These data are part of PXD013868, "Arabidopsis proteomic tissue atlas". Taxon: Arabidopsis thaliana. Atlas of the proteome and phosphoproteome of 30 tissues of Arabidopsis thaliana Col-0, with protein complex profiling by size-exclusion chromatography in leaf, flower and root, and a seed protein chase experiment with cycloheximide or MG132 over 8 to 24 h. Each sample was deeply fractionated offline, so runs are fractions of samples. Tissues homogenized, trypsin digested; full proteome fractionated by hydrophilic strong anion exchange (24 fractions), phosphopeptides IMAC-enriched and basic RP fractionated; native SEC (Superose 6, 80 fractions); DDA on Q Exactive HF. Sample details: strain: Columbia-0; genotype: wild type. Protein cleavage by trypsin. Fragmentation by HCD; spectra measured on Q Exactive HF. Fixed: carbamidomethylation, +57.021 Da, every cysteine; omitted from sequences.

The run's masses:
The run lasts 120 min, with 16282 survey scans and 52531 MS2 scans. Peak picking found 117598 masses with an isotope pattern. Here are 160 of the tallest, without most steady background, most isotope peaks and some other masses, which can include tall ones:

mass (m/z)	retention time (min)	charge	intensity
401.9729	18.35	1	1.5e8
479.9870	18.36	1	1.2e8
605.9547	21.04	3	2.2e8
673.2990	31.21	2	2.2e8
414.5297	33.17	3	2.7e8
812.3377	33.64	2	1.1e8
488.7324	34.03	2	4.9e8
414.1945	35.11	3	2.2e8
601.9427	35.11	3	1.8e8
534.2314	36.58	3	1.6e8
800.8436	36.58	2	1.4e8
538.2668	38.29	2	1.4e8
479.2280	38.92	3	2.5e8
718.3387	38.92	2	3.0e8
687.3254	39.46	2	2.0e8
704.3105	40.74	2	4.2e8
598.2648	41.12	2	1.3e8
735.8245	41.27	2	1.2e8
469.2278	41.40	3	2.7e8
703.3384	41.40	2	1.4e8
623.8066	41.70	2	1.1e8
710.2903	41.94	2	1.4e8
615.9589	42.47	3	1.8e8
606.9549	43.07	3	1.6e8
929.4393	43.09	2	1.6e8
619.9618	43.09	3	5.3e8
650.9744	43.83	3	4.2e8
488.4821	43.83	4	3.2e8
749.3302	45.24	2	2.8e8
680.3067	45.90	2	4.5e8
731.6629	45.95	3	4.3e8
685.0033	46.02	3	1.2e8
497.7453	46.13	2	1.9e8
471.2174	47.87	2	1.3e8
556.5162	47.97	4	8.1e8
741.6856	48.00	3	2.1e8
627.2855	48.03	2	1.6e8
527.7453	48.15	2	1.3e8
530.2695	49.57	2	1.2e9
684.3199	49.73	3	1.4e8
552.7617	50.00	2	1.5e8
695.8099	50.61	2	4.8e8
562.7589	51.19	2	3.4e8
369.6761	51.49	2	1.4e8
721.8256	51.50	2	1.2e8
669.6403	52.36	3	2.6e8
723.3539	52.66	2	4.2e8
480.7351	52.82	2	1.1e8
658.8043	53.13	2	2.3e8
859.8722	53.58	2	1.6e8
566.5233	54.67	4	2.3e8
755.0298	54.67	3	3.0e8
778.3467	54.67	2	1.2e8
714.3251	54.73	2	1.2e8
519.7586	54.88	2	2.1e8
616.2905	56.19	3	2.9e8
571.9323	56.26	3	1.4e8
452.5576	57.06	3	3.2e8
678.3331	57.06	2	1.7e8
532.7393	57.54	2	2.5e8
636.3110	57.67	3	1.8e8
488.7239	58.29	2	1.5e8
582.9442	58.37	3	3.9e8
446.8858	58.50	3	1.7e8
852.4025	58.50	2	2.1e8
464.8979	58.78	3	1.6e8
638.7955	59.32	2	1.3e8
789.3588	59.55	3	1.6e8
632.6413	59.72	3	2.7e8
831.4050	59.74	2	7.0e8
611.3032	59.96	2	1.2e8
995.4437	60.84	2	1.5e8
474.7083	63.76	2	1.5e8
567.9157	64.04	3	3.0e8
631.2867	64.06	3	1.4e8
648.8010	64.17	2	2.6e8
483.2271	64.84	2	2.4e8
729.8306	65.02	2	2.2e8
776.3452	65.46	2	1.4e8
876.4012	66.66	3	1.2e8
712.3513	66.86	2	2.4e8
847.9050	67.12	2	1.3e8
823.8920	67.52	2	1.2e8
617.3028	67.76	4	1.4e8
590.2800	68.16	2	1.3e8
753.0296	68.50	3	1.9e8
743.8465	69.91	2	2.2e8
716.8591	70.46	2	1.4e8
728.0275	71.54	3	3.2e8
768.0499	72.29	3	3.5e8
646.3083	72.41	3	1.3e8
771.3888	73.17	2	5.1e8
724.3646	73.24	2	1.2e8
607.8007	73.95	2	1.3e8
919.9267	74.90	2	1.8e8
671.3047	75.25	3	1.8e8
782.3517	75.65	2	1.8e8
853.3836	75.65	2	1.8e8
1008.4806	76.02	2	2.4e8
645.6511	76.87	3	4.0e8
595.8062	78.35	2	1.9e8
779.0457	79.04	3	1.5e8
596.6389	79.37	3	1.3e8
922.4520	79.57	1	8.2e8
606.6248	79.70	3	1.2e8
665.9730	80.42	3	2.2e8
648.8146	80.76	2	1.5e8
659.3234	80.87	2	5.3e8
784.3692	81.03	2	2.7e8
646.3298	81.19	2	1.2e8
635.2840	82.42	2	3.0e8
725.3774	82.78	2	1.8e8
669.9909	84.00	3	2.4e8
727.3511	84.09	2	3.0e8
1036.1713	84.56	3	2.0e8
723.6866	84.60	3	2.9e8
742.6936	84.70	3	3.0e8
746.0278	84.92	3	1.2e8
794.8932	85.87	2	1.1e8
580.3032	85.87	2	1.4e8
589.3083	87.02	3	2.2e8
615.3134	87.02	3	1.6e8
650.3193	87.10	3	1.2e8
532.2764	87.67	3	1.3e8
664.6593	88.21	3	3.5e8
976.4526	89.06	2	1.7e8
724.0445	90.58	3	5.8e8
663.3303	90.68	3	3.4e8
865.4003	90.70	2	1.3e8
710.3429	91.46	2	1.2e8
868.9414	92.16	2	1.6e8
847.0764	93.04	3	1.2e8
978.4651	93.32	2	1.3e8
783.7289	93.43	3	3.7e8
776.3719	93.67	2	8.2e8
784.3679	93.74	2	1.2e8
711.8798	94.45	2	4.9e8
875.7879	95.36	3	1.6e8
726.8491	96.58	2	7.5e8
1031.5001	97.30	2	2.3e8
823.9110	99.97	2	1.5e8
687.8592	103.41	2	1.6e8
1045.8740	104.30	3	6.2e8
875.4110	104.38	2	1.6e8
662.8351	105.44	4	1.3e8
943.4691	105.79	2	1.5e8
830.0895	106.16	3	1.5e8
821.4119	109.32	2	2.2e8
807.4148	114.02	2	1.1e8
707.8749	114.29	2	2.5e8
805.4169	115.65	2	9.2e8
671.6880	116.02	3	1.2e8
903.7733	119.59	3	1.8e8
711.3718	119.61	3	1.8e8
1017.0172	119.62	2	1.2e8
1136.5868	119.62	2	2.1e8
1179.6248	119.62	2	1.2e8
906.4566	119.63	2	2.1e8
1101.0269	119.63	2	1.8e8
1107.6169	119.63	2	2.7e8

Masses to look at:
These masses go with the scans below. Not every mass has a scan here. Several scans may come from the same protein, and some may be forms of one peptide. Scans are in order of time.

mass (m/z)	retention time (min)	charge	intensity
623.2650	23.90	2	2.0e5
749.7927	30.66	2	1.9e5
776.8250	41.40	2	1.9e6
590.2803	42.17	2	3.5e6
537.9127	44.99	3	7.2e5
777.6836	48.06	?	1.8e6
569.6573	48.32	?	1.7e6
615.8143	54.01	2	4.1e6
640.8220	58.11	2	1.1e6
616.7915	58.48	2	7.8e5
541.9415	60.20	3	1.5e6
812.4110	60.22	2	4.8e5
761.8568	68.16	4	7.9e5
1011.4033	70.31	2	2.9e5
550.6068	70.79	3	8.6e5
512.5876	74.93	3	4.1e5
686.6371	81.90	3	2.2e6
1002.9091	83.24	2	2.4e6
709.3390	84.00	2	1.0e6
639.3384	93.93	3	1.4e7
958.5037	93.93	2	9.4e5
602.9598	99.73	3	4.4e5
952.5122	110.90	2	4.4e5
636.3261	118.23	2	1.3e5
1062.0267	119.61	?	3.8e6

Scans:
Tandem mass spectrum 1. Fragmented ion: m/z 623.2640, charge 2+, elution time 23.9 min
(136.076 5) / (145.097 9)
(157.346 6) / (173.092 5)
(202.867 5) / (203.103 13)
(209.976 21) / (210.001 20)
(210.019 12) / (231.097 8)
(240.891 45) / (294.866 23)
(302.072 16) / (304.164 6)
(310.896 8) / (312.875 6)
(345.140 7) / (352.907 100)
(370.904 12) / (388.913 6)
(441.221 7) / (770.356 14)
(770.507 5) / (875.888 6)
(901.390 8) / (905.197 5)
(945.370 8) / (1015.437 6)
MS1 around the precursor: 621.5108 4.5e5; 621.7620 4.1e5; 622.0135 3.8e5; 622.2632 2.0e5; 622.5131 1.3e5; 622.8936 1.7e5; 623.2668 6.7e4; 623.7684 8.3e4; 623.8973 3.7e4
Annotated peaks: 304.164 -> y2, 441.221 -> y3, 770.356 -> y6, 901.390 -> y7, 1015.437 -> y8, 231.097 -> b2, 345.140 -> b3, 203.103 -> a2
Leading candidate: TENMDVDHER
P(correct): 99%
Alternative assignments: none in contention
From: Paired amphipathic helix protein Sin3-like 4 (SNL4, O04539)

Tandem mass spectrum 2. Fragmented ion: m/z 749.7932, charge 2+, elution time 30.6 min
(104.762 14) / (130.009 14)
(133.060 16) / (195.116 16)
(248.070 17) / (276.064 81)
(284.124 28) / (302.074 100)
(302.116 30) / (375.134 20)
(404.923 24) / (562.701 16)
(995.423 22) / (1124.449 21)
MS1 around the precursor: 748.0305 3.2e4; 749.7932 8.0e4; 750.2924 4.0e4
Annotated peaks: 995.423 -> y8, 1124.449 -> y9, 276.064 -> b2, 375.134 -> b3, 248.070 -> a2
Leading candidate: DCVEEM[+15.9949]NDTVDR
P(correct): 90%
Alternative assignments: none in contention
From: Ripening-related protein-like (Q8L8T0)

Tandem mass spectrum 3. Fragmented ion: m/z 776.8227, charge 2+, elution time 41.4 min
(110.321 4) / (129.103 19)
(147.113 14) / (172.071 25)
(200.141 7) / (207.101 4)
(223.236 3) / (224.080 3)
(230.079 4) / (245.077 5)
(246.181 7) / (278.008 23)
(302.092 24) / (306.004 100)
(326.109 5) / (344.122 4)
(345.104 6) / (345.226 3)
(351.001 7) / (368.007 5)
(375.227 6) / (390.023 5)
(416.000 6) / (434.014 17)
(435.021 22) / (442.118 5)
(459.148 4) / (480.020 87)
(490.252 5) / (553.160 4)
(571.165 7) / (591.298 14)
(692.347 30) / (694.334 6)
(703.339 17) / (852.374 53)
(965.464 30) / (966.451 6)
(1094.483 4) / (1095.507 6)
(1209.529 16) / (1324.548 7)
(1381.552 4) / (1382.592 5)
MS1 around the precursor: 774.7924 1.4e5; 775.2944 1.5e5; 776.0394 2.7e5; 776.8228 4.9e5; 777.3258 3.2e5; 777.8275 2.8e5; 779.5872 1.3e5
Annotated peaks: 147.113 -> y1, 246.181 -> y2, 375.227 -> y3, 490.252 -> y4, 591.298 -> y5, 692.347 -> y6, 852.374 -> y7, 965.464 -> y8, 1209.529 -> y10, 1324.548 -> y11, 172.071 -> b2, 344.122 -> b4, 459.148 -> b5, 129.103 -> y1-H2O, 326.109 -> b4-H2O, 442.118 -> b5-NH3, 571.165 -> b6-NH3, 230.079 -> internal-GGD, 345.104 -> internal-GGDD
Leading candidate: NGGDDELCTTDEVK
P(correct): 99%
Alternative assignments: none in contention
From: Paired amphipathic helix protein Sin3-like 4 (SNL4, O04539)

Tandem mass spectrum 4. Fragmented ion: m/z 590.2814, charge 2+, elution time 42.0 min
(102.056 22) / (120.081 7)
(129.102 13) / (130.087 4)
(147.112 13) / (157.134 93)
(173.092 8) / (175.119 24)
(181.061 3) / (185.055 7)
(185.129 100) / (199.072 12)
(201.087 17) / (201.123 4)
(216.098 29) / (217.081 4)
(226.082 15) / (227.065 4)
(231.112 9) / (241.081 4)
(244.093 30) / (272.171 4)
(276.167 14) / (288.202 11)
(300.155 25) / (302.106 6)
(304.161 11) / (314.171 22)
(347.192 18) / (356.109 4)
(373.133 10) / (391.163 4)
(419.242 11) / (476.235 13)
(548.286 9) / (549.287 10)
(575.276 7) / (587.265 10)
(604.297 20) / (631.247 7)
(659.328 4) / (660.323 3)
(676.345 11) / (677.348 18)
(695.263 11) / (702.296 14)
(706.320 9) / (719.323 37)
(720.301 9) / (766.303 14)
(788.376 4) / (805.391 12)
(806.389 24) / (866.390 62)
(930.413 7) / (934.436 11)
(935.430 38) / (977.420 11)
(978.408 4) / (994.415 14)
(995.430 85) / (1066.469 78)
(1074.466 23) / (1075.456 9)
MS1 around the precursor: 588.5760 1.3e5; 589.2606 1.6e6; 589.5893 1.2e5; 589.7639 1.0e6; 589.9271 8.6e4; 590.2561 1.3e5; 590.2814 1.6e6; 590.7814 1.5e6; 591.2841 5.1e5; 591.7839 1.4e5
Annotated peaks: 147.112 -> y1, 347.192 -> y3, 476.235 -> y4, 604.297 -> y5, 719.323 -> y6, 866.390 -> y7, 995.430 -> y8, 1066.469 -> y9, 185.129 -> b2, 314.171 -> b3, 129.102 -> y1-H2O, 130.087 -> y1-NH3, 587.265 -> y5-NH3, 702.296 -> y6-NH3, 977.420 -> y8-H2O, 978.408 -> y8-NH3, 157.134 -> a2, 173.092 -> internal-AE-CO, 201.087 -> internal-AE, 391.163 -> internal-FDQ, 102.056 -> immonium E, 120.081 -> immonium F
Leading candidate: IAEFDQEAEK
P(correct): 99%
Alternative assignments: none in contention
From: Mediator of RNA polymerase II transcription subunit 22a (MED22A, Q9SA42)
Likely also present: NEEEQEMLR/2 at m/z 589.26, with 175.119 -> y1, 244.093 -> b2, 288.202 -> y2, 373.133 -> b3, 419.242 -> y3, 548.286 -> y4, 676.345 -> y5, 805.391 -> y6, 934.436 -> y7

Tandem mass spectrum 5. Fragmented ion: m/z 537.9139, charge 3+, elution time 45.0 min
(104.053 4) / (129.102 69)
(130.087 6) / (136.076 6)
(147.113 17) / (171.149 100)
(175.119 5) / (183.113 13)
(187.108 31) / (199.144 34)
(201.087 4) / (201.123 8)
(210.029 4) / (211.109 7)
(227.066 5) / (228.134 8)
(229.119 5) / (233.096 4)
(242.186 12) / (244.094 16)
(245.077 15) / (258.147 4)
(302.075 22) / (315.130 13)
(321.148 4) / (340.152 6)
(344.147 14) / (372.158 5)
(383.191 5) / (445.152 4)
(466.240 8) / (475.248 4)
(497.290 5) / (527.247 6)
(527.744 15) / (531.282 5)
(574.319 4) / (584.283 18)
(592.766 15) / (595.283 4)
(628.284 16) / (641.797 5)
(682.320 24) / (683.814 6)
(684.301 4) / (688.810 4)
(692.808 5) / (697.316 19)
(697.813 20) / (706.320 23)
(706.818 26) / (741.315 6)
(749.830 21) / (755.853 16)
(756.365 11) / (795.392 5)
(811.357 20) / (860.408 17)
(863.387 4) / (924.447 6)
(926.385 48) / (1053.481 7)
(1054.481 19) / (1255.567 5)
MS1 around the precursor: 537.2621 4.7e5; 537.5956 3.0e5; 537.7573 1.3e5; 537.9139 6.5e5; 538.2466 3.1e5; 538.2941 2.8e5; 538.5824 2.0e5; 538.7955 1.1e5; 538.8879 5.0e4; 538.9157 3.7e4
Annotated peaks: 147.113 -> y1, 795.392 -> y6, 924.447 -> y7, 1053.481 -> y8, 527.247 -> y8++, 592.766 -> y9++, 1255.567 -> y10, 628.284 -> y10++, 692.808 -> y11++, 749.830 -> y12++, 228.134 -> b2, 129.102 -> y1-H2O, 130.087 -> y1-NH3, 684.301 -> y11-NH3++, 741.315 -> y12-NH3++, 211.109 -> b2-NH3, 340.152 -> b3-NH3, 104.053 -> immonium M, 136.076 -> immonium Y
Leading candidate: LNEAMEEDDRYVK
P(correct): 99%
Alternative assignments: none in contention
From: ARM repeat superfamily protein (At1g61350, A0A654EK10)
Likely also present: VVEDLKDESEQYR/3 at m/z 537.26, with 175.119 -> y1, 199.144 -> b2, 466.240 -> y3, 595.283 -> y4, 682.320 -> y5, 811.357 -> y6, 926.385 -> y7, 1054.481 -> y8

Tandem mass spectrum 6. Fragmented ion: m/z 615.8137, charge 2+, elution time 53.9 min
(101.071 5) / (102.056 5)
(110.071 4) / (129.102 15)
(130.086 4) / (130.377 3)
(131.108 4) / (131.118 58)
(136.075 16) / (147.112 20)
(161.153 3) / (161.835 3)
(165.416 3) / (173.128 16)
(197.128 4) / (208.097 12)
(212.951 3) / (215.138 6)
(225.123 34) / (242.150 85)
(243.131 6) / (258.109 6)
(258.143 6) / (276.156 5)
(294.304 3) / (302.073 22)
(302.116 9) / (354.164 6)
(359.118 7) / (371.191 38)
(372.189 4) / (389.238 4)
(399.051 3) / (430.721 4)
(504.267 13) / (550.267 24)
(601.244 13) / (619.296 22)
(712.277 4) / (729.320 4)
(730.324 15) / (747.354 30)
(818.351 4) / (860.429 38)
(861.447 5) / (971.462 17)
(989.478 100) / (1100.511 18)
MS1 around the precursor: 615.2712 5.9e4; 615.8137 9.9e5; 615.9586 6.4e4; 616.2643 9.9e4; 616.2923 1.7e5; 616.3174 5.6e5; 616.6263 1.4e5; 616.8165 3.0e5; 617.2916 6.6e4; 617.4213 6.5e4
Annotated peaks: 147.112 -> y1, 276.156 -> y2, 389.238 -> y3, 504.267 -> y4, 619.296 -> y5, 747.354 -> y6, 860.429 -> y7, 430.721 -> y7++, 989.478 -> y8, 242.150 -> b2, 371.191 -> b3, 129.102 -> y1-H2O, 130.086 -> y1-NH3, 258.143 -> y2-H2O, 730.324 -> y6-NH3, 971.462 -> y8-H2O, 1100.511 -> y9-NH3, 550.267 -> y9-H2O++, 225.123 -> b2-NH3, 354.164 -> b3-NH3, 258.109 -> internal-QE, 359.118 -> internal-QDD, 101.071 -> immonium Q, 102.056 -> immonium E
Leading candidate: LQEIQDDLEK
P(correct): 99%
Alternative assignments: none in contention
From: NAP1-related protein 1 (NRP1, Q9CA59) (or a close relative)

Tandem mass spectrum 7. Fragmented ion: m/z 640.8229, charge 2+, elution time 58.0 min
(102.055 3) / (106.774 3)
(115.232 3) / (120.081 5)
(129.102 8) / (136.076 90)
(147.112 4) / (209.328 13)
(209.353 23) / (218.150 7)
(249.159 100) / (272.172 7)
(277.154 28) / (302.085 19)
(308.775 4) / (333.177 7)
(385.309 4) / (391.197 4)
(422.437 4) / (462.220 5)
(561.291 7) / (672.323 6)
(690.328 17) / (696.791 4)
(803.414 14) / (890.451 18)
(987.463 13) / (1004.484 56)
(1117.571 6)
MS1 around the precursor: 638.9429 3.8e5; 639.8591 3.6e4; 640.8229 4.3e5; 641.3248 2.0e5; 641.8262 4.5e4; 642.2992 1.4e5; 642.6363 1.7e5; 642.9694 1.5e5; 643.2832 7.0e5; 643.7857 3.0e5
Annotated peaks: 147.112 -> y1, 218.150 -> y2, 333.177 -> y3, 462.220 -> y4, 561.291 -> y5, 690.328 -> y6, 803.414 -> y7, 890.451 -> y8, 1004.484 -> y9, 1117.571 -> y10, 277.154 -> b2, 391.197 -> b3, 129.102 -> y1-H2O, 672.323 -> y6-H2O, 987.463 -> y9-NH3, 249.159 -> a2, 102.055 -> immonium E, 136.076 -> immonium Y
Leading candidate: YLNSLEVEDAK
P(correct): 99%
Alternative assignments: none in contention
From: NAP1-related protein 1 (NRP1, Q9CA59)

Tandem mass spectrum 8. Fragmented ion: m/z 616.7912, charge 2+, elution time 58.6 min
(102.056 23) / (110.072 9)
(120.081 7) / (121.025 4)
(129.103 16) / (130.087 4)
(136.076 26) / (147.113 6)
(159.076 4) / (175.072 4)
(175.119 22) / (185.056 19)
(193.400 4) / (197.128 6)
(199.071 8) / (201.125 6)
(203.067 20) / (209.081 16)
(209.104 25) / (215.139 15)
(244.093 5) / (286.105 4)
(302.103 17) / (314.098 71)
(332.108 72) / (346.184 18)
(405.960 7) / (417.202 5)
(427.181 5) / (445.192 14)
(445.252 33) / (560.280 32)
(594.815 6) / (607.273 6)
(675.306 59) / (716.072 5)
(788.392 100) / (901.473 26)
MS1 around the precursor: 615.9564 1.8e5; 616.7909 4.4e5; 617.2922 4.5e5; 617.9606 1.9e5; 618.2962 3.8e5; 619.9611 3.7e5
Annotated peaks: 175.119 -> y1, 346.184 -> y3, 445.252 -> y4, 560.280 -> y5, 675.306 -> y6, 788.392 -> y7, 901.473 -> y8, 203.067 -> b2, 332.108 -> b3, 445.192 -> b4, 185.056 -> b2-H2O, 314.098 -> b3-H2O, 427.181 -> b4-H2O, 175.072 -> a2, 417.202 -> a4, 102.056 -> immonium E
Leading candidate: DSEILDDVGNR
P(correct): 99%
Alternative assignments: none in contention
From: Imidazole glycerol phosphate synthase hisHF, chloroplastic (HISN4, Q9SZ30)

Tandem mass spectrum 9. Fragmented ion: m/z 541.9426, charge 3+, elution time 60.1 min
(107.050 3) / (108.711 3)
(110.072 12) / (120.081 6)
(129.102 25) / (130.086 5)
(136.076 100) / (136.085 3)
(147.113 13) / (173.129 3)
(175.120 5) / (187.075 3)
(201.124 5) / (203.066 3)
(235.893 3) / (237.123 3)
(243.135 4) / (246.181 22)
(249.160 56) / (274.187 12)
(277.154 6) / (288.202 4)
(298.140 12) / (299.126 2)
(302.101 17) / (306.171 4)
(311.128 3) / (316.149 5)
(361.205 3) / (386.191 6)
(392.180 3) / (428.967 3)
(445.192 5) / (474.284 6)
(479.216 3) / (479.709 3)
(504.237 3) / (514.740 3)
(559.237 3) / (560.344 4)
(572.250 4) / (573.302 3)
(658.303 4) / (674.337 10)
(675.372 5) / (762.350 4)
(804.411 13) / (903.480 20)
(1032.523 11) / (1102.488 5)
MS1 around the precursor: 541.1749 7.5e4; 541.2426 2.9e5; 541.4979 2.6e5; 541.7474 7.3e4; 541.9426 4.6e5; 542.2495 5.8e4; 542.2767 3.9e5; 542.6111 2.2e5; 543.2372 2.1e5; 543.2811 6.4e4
Annotated peaks: 147.113 -> y1, 246.181 -> y2, 361.205 -> y3, 560.344 -> y5, 675.372 -> y6, 804.411 -> y7, 903.480 -> y8, 1032.523 -> y9, 573.302 -> y10++, 674.337 -> y12++, 277.154 -> b2, 392.180 -> b3, 479.216 -> b4, 129.102 -> y1-H2O, 130.086 -> y1-NH3, 249.160 -> a2, 173.129 -> internal-SL-CO, 201.124 -> internal-SL, 203.066 -> internal-N[+0.9840]S, 243.135 -> internal-LE, 298.140 -> internal-LN[+0.9840]S-H2O, 316.149 -> internal-LN[+0.9840]S, 445.192 -> internal-N[+0.9840]SLE, 136.076 -> immonium Y
Leading candidate: YLN[+0.9840]SLEVEDAKDVK
P(correct): 99%
Alternative assignments: none in contention
From: NAP1-related protein 1 (NRP1, Q9CA59)

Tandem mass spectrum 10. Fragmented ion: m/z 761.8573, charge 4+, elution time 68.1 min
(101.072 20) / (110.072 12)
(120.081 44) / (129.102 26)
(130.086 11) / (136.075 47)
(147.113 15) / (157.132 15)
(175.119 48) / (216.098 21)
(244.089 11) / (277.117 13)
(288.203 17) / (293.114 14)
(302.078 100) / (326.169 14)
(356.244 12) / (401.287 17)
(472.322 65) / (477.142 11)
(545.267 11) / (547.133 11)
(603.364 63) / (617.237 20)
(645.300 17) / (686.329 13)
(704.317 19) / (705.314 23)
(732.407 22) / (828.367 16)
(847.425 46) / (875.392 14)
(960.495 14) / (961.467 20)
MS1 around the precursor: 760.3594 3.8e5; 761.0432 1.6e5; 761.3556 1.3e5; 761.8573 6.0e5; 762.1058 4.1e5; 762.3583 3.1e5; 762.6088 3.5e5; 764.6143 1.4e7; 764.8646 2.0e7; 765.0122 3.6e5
Annotated peaks: 175.119 -> y1, 288.203 -> y2, 401.287 -> y3, 472.322 -> y4, 603.364 -> y5, 732.407 -> y6, 847.425 -> y7, 961.467 -> y8, 545.267 -> y9++, 645.300 -> b6-H2O, 216.098 -> internal-TN, 101.072 -> immonium Q, 110.072 -> immonium H, 136.075 -> immonium Y
Leading candidate: EPHGEIYTNLKDNQNSDQNDEMALIR
P(correct): 90%
Alternative assignments: none in contention
From: Protein TIC 214 (TIC214, P56785)

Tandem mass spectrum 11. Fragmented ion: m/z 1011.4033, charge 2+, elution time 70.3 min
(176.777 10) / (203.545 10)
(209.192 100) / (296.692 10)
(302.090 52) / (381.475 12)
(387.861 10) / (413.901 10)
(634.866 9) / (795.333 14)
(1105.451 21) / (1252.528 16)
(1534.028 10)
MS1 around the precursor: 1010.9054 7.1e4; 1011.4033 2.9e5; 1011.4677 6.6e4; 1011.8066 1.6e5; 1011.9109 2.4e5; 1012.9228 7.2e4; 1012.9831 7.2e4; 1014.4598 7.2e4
Annotated peaks: 795.333 -> y7, 1105.451 -> y9, 1252.528 -> y10
Leading candidate: NEM[+15.9949]SQYFFYTCQSDGK as its M+1 isotope
P(correct): 45%
Alternative assignments: N[+0.9840]EM[+15.9949]SQYFFYTCQSDGK (prob. 10%); anything else (prob. 45%)
From: Protein TIC 214 (TIC214, P56785), if the peptide is right

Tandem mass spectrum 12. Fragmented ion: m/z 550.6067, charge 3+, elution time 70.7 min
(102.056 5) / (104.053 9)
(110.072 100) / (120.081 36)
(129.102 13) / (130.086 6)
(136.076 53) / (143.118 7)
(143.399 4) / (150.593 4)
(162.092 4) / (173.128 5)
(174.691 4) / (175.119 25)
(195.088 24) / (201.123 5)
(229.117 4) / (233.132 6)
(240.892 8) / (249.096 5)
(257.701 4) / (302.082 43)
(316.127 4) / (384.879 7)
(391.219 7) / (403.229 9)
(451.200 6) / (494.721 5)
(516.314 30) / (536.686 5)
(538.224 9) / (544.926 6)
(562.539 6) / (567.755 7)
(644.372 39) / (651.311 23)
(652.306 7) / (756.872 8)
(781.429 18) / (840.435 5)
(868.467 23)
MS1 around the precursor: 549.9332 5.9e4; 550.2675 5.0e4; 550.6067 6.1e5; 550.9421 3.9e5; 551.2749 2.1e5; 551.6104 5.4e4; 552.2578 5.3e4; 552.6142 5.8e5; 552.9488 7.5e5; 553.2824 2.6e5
Annotated peaks: 175.119 -> y1, 403.229 -> y3, 516.314 -> y4, 644.372 -> y5, 781.429 -> y6, 391.219 -> y6++, 868.467 -> y7, 756.872 -> y13++, 195.088 -> b2, 538.224 -> b5, 651.311 -> b6, 567.755 -> b10++, 494.721 -> b9-H2O++, 544.926 -> prec-NH3+++, 201.123 -> internal-LD-CO, 229.117 -> internal-LD, 102.056 -> immonium E, 104.053 -> immonium M, 110.072 -> immonium H
Leading candidate: HGLDDLMSHQLVER
P(correct): 99%
Alternative assignments: none in contention
From: Pantothenate kinase 2 (PANK2, Q8L5Y9)

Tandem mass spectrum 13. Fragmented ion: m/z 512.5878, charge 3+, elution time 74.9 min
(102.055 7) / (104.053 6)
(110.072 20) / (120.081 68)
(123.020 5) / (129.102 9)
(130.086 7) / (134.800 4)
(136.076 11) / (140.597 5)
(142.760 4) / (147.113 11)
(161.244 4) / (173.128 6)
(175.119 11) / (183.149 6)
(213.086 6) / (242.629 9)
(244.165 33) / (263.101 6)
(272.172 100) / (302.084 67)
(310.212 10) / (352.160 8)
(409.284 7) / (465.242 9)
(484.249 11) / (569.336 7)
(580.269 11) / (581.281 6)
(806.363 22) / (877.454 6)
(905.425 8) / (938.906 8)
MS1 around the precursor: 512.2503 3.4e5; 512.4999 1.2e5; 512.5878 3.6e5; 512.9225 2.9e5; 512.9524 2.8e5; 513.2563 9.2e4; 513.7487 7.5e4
Annotated peaks: 175.119 -> y1, 272.172 -> y2, 484.249 -> y4, 242.629 -> y4++, 352.160 -> b3, 465.242 -> b4, 580.269 -> b5, 806.363 -> b7, 905.425 -> b8, 213.086 -> internal-DP, 102.055 -> immonium E, 110.072 -> immonium H, 120.081 -> immonium F
Leading candidate: DVHIDPEVFPDPR
P(correct): 99%
Alternative assignments: none in contention
From: hypothetical protein (AT9943_LOCUS375, A0A7G2DUE2)

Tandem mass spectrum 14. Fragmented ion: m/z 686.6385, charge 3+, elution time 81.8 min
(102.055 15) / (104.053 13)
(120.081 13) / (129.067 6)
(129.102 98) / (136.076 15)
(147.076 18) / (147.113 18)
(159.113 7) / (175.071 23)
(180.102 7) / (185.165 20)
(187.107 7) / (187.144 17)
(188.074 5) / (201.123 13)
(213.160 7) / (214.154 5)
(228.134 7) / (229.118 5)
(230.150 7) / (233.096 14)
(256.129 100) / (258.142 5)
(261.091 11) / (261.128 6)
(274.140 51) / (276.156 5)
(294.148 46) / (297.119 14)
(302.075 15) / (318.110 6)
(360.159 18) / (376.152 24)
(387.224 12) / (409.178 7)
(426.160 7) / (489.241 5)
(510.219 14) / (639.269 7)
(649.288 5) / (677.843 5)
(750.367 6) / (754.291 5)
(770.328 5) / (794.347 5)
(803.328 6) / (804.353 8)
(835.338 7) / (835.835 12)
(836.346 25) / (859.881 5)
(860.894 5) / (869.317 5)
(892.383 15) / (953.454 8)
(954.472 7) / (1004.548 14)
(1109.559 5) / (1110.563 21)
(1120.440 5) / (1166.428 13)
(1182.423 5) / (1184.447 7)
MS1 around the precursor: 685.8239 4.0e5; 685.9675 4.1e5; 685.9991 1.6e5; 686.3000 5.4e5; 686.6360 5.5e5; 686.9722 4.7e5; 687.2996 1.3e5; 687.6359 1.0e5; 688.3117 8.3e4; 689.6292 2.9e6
Annotated peaks: none
Leading candidate: no reliable match

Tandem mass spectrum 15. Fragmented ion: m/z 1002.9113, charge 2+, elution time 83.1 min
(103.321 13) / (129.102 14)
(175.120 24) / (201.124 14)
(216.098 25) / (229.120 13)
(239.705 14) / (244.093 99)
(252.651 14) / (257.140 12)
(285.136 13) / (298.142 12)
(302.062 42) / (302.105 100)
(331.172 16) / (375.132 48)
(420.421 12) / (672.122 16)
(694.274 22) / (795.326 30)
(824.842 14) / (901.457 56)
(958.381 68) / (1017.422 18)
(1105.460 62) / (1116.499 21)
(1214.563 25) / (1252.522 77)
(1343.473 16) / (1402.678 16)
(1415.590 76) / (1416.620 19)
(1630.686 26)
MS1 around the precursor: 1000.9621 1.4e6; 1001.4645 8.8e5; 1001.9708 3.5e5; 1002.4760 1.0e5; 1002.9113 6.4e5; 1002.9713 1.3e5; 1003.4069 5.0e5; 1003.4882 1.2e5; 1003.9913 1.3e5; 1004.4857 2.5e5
Annotated peaks: 694.274 -> y6, 795.326 -> y7, 958.381 -> y8, 1105.460 -> y9, 1252.522 -> y10, 1415.590 -> y11, 1630.686 -> y13, 244.093 -> b2, 375.132 -> b3, 129.102 -> y1-H2O, 216.098 -> a2
Leading candidate: NEMSQYFFYTCQSDGK
P(correct): 99%
Alternative assignments: none in contention
From: Protein TIC 214 (TIC214, P56785)

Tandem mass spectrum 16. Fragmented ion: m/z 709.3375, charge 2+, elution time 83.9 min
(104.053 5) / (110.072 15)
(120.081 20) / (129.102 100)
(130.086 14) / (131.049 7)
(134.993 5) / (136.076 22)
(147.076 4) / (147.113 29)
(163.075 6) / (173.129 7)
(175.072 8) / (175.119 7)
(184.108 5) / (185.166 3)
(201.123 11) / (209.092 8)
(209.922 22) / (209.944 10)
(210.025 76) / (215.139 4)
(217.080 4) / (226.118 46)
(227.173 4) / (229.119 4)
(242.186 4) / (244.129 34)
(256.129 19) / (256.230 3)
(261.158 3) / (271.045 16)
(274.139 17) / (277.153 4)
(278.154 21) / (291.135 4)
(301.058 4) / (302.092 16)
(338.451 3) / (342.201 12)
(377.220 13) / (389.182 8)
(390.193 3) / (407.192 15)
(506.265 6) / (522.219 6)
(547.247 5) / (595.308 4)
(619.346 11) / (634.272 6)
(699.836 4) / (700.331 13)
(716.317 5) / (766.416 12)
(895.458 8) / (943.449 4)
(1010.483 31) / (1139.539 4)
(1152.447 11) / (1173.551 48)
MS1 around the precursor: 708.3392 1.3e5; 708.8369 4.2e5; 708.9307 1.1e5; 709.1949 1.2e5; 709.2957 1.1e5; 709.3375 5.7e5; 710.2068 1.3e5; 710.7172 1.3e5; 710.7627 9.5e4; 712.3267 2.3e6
Annotated peaks: 147.113 -> y1, 278.154 -> y2, 377.220 -> y3, 506.265 -> y4, 619.346 -> y5, 766.416 -> y6, 895.458 -> y7, 1010.483 -> y8, 1173.551 -> y9, 244.129 -> b2, 407.192 -> b3, 522.219 -> b4, 129.102 -> y1-H2O, 130.086 -> y1-NH3, 226.118 -> b2-H2O, 389.182 -> b3-H2O, 699.836 -> prec-H2O++, 700.331 -> prec-NH3++, 201.123 -> internal-EV-CO, 229.119 -> internal-EV, 261.158 -> internal-FL, 342.201 -> internal-LEV, 104.053 -> immonium M, 120.081 -> immonium F, 136.076 -> immonium Y
Leading candidate: DKYDEFLEVMK as its M+1 isotope
P(correct): 99%
Alternative assignments: none in contention
From: Paired amphipathic helix protein Sin3-like 4 (SNL4, O04539)

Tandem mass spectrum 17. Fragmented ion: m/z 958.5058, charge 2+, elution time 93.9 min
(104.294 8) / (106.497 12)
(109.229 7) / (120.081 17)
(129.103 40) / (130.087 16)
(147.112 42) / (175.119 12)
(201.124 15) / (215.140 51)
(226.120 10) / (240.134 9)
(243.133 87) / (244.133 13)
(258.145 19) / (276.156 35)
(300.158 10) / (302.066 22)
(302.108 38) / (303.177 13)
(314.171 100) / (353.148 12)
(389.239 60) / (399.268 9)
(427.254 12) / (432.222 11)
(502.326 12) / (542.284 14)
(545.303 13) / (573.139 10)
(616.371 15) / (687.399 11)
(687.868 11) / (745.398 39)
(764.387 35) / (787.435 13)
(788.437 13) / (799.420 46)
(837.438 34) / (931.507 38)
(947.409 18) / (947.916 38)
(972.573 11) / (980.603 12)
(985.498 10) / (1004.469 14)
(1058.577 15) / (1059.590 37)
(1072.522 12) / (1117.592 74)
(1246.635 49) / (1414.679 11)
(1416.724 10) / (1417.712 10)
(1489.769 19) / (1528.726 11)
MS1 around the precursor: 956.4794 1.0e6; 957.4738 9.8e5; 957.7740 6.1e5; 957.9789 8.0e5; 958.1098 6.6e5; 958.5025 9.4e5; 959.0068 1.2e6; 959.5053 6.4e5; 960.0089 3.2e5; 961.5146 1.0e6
Annotated peaks: 147.112 -> y1, 276.156 -> y2, 389.239 -> y3, 502.326 -> y4, 616.371 -> y5, 745.398 -> y6, 931.507 -> y8, 1117.592 -> y9, 1246.635 -> y10, 687.868 -> y11++, 1489.769 -> y12, 837.438 -> y14++, 243.133 -> b2, 314.171 -> b3, 427.254 -> b4, 542.284 -> b5, 799.420 -> b7, 985.498 -> b8, 1072.522 -> b9, 1414.679 -> b12, 764.387 -> b13++, 129.103 -> y1-H2O, 130.087 -> y1-NH3, 258.145 -> y2-H2O, 215.140 -> a2
Leading candidate: IEALDKEWSVENILEK
P(correct): 99%
Alternative assignments: none in contention
From: Protein TIC 214 (TIC214, P56785)

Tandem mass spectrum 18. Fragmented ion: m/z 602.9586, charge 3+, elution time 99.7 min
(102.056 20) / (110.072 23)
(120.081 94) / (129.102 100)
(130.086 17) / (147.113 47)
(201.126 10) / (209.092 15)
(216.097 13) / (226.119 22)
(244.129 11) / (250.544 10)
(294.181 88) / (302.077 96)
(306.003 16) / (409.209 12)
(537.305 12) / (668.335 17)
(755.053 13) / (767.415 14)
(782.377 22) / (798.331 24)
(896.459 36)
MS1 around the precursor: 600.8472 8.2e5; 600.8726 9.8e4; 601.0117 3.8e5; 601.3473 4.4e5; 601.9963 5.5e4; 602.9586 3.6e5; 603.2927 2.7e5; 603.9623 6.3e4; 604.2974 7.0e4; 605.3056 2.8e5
Annotated peaks: 147.113 -> y1, 294.181 -> y2, 409.209 -> y3, 537.305 -> y4, 668.335 -> y5, 767.415 -> y6, 896.459 -> y7, 782.377 -> y12++, 244.129 -> b2, 798.331 -> b6, 129.102 -> y1-H2O, 130.086 -> y1-NH3, 226.119 -> b2-H2O, 102.056 -> immonium E, 120.081 -> immonium F
Leading candidate: DKYDEFLEVMKDFK
P(correct): 99%
Alternative assignments: none in contention
From: Paired amphipathic helix protein Sin3-like 4 (SNL4, O04539)

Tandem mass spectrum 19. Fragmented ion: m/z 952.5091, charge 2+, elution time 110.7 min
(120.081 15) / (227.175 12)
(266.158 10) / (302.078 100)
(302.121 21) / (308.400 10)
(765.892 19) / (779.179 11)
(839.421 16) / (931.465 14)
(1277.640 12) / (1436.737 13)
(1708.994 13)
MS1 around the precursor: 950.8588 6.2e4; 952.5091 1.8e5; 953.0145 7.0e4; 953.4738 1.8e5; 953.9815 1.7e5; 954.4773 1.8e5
Annotated peaks: 931.465 -> y8, 1277.640 -> y12, 765.892 -> y15++, 839.421 -> y16++, 227.175 -> b2, 120.081 -> immonium F
Leading candidate: LIFPGVGAFAPAM[+15.9949]DVLNR
P(correct): 60%
Alternative assignments: anything else (prob. 40%)
From: Imidazole glycerol phosphate synthase hisHF, chloroplastic (HISN4, Q9SZ30), if the peptide is right

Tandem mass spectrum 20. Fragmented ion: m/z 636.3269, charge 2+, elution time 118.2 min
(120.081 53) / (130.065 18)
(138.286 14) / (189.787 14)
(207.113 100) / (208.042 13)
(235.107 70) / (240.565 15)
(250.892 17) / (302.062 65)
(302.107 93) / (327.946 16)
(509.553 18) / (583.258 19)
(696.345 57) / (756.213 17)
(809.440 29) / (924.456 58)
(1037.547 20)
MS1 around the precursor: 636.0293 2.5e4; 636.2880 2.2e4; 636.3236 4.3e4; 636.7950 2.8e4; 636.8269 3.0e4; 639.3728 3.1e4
Annotated peaks: 583.258 -> y4, 696.345 -> y5, 809.440 -> y6, 924.456 -> y7, 1037.547 -> y8, 235.107 -> b2, 207.113 -> a2, 120.081 -> immonium F
Leading candidate: SFLDILNMYR
P(correct): 99%
Alternative assignments: none in contention
From: Paired amphipathic helix protein Sin3-like 4 (SNL4, O04539) (or a close relative)

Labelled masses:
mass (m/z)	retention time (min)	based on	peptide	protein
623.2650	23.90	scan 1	TENMDVDHER	SNL4
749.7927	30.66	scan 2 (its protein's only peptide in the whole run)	DCVEEM[+15.9949]NDTVDR	Ripening-related protein-like (Q8L8T0) (rests on one peptide)
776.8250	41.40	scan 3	NGGDDELCTTDEVK	SNL4
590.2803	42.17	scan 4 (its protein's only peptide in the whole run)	IAEFDQEAEK	MED22A (rests on one peptide)
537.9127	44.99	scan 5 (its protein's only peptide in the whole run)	LNEAMEEDDRYVK	ARM repeat superfamily protein (A0A654EK10) (rests on one peptide)
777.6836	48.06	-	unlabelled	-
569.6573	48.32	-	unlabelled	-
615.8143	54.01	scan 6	LQEIQDDLEK	NRP1 (or a close relative)
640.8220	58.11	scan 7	YLNSLEVEDAK	NRP1
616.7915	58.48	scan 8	DSEILDDVGNR	HISN4
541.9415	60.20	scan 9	YLN[+0.9840]SLEVEDAKDVK	NRP1
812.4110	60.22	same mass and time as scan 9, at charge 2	YLN[+0.9840]SLEVEDAKDVK	NRP1
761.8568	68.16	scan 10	EPHGEIYTNLKDNQNSDQNDEMALIR	TIC214
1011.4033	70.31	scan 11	NEM[+15.9949]SQYFFYTCQSDGK as its M+1 isotope (only a guess)	TIC214, if the peptide is right
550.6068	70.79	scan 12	HGLDDLMSHQLVER	PANK2
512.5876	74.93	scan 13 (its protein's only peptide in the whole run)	DVHIDPEVFPDPR	hypothetical protein (A0A7G2DUE2) (rests on one peptide)
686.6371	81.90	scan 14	unlabelled	-
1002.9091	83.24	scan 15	NEMSQYFFYTCQSDGK	TIC214
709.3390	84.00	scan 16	DKYDEFLEVMK as its M+1 isotope	SNL4
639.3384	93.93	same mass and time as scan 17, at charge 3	IEALDKEWSVENILEK	TIC214
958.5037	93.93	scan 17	IEALDKEWSVENILEK	TIC214
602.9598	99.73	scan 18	DKYDEFLEVMKDFK	SNL4
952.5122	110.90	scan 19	LIFPGVGAFAPAM[+15.9949]DVLNR (uncertain)	HISN4, if the peptide is right
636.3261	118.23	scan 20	SFLDILNMYR	SNL4 (or a close relative)
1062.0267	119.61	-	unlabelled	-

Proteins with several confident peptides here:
- Scans 1, 3, 16, 18 and 20: 5 peptides of Paired amphipathic helix protein Sin3-like 4 (SNL4, O04539). These scans cover residues 31-44, 122-131, 212-221 and 1245-1258 of its 1326 residues. 1 of the peptides could also come from a close relative.
- Scans 6, 7 and 9: 3 peptides of NAP1-related protein 1 (NRP1, Q9CA59). These scans cover residues 34-43 and 105-118 of its 256 residues. 1 of the peptides could also come from a close relative.
- Scans 10, 15 and 17: 3 peptides of Protein TIC 214 (TIC214, P56785). These scans cover residues 379-394, 452-467 and 647-672 of its 1786 residues. Scan 11 may belong here too.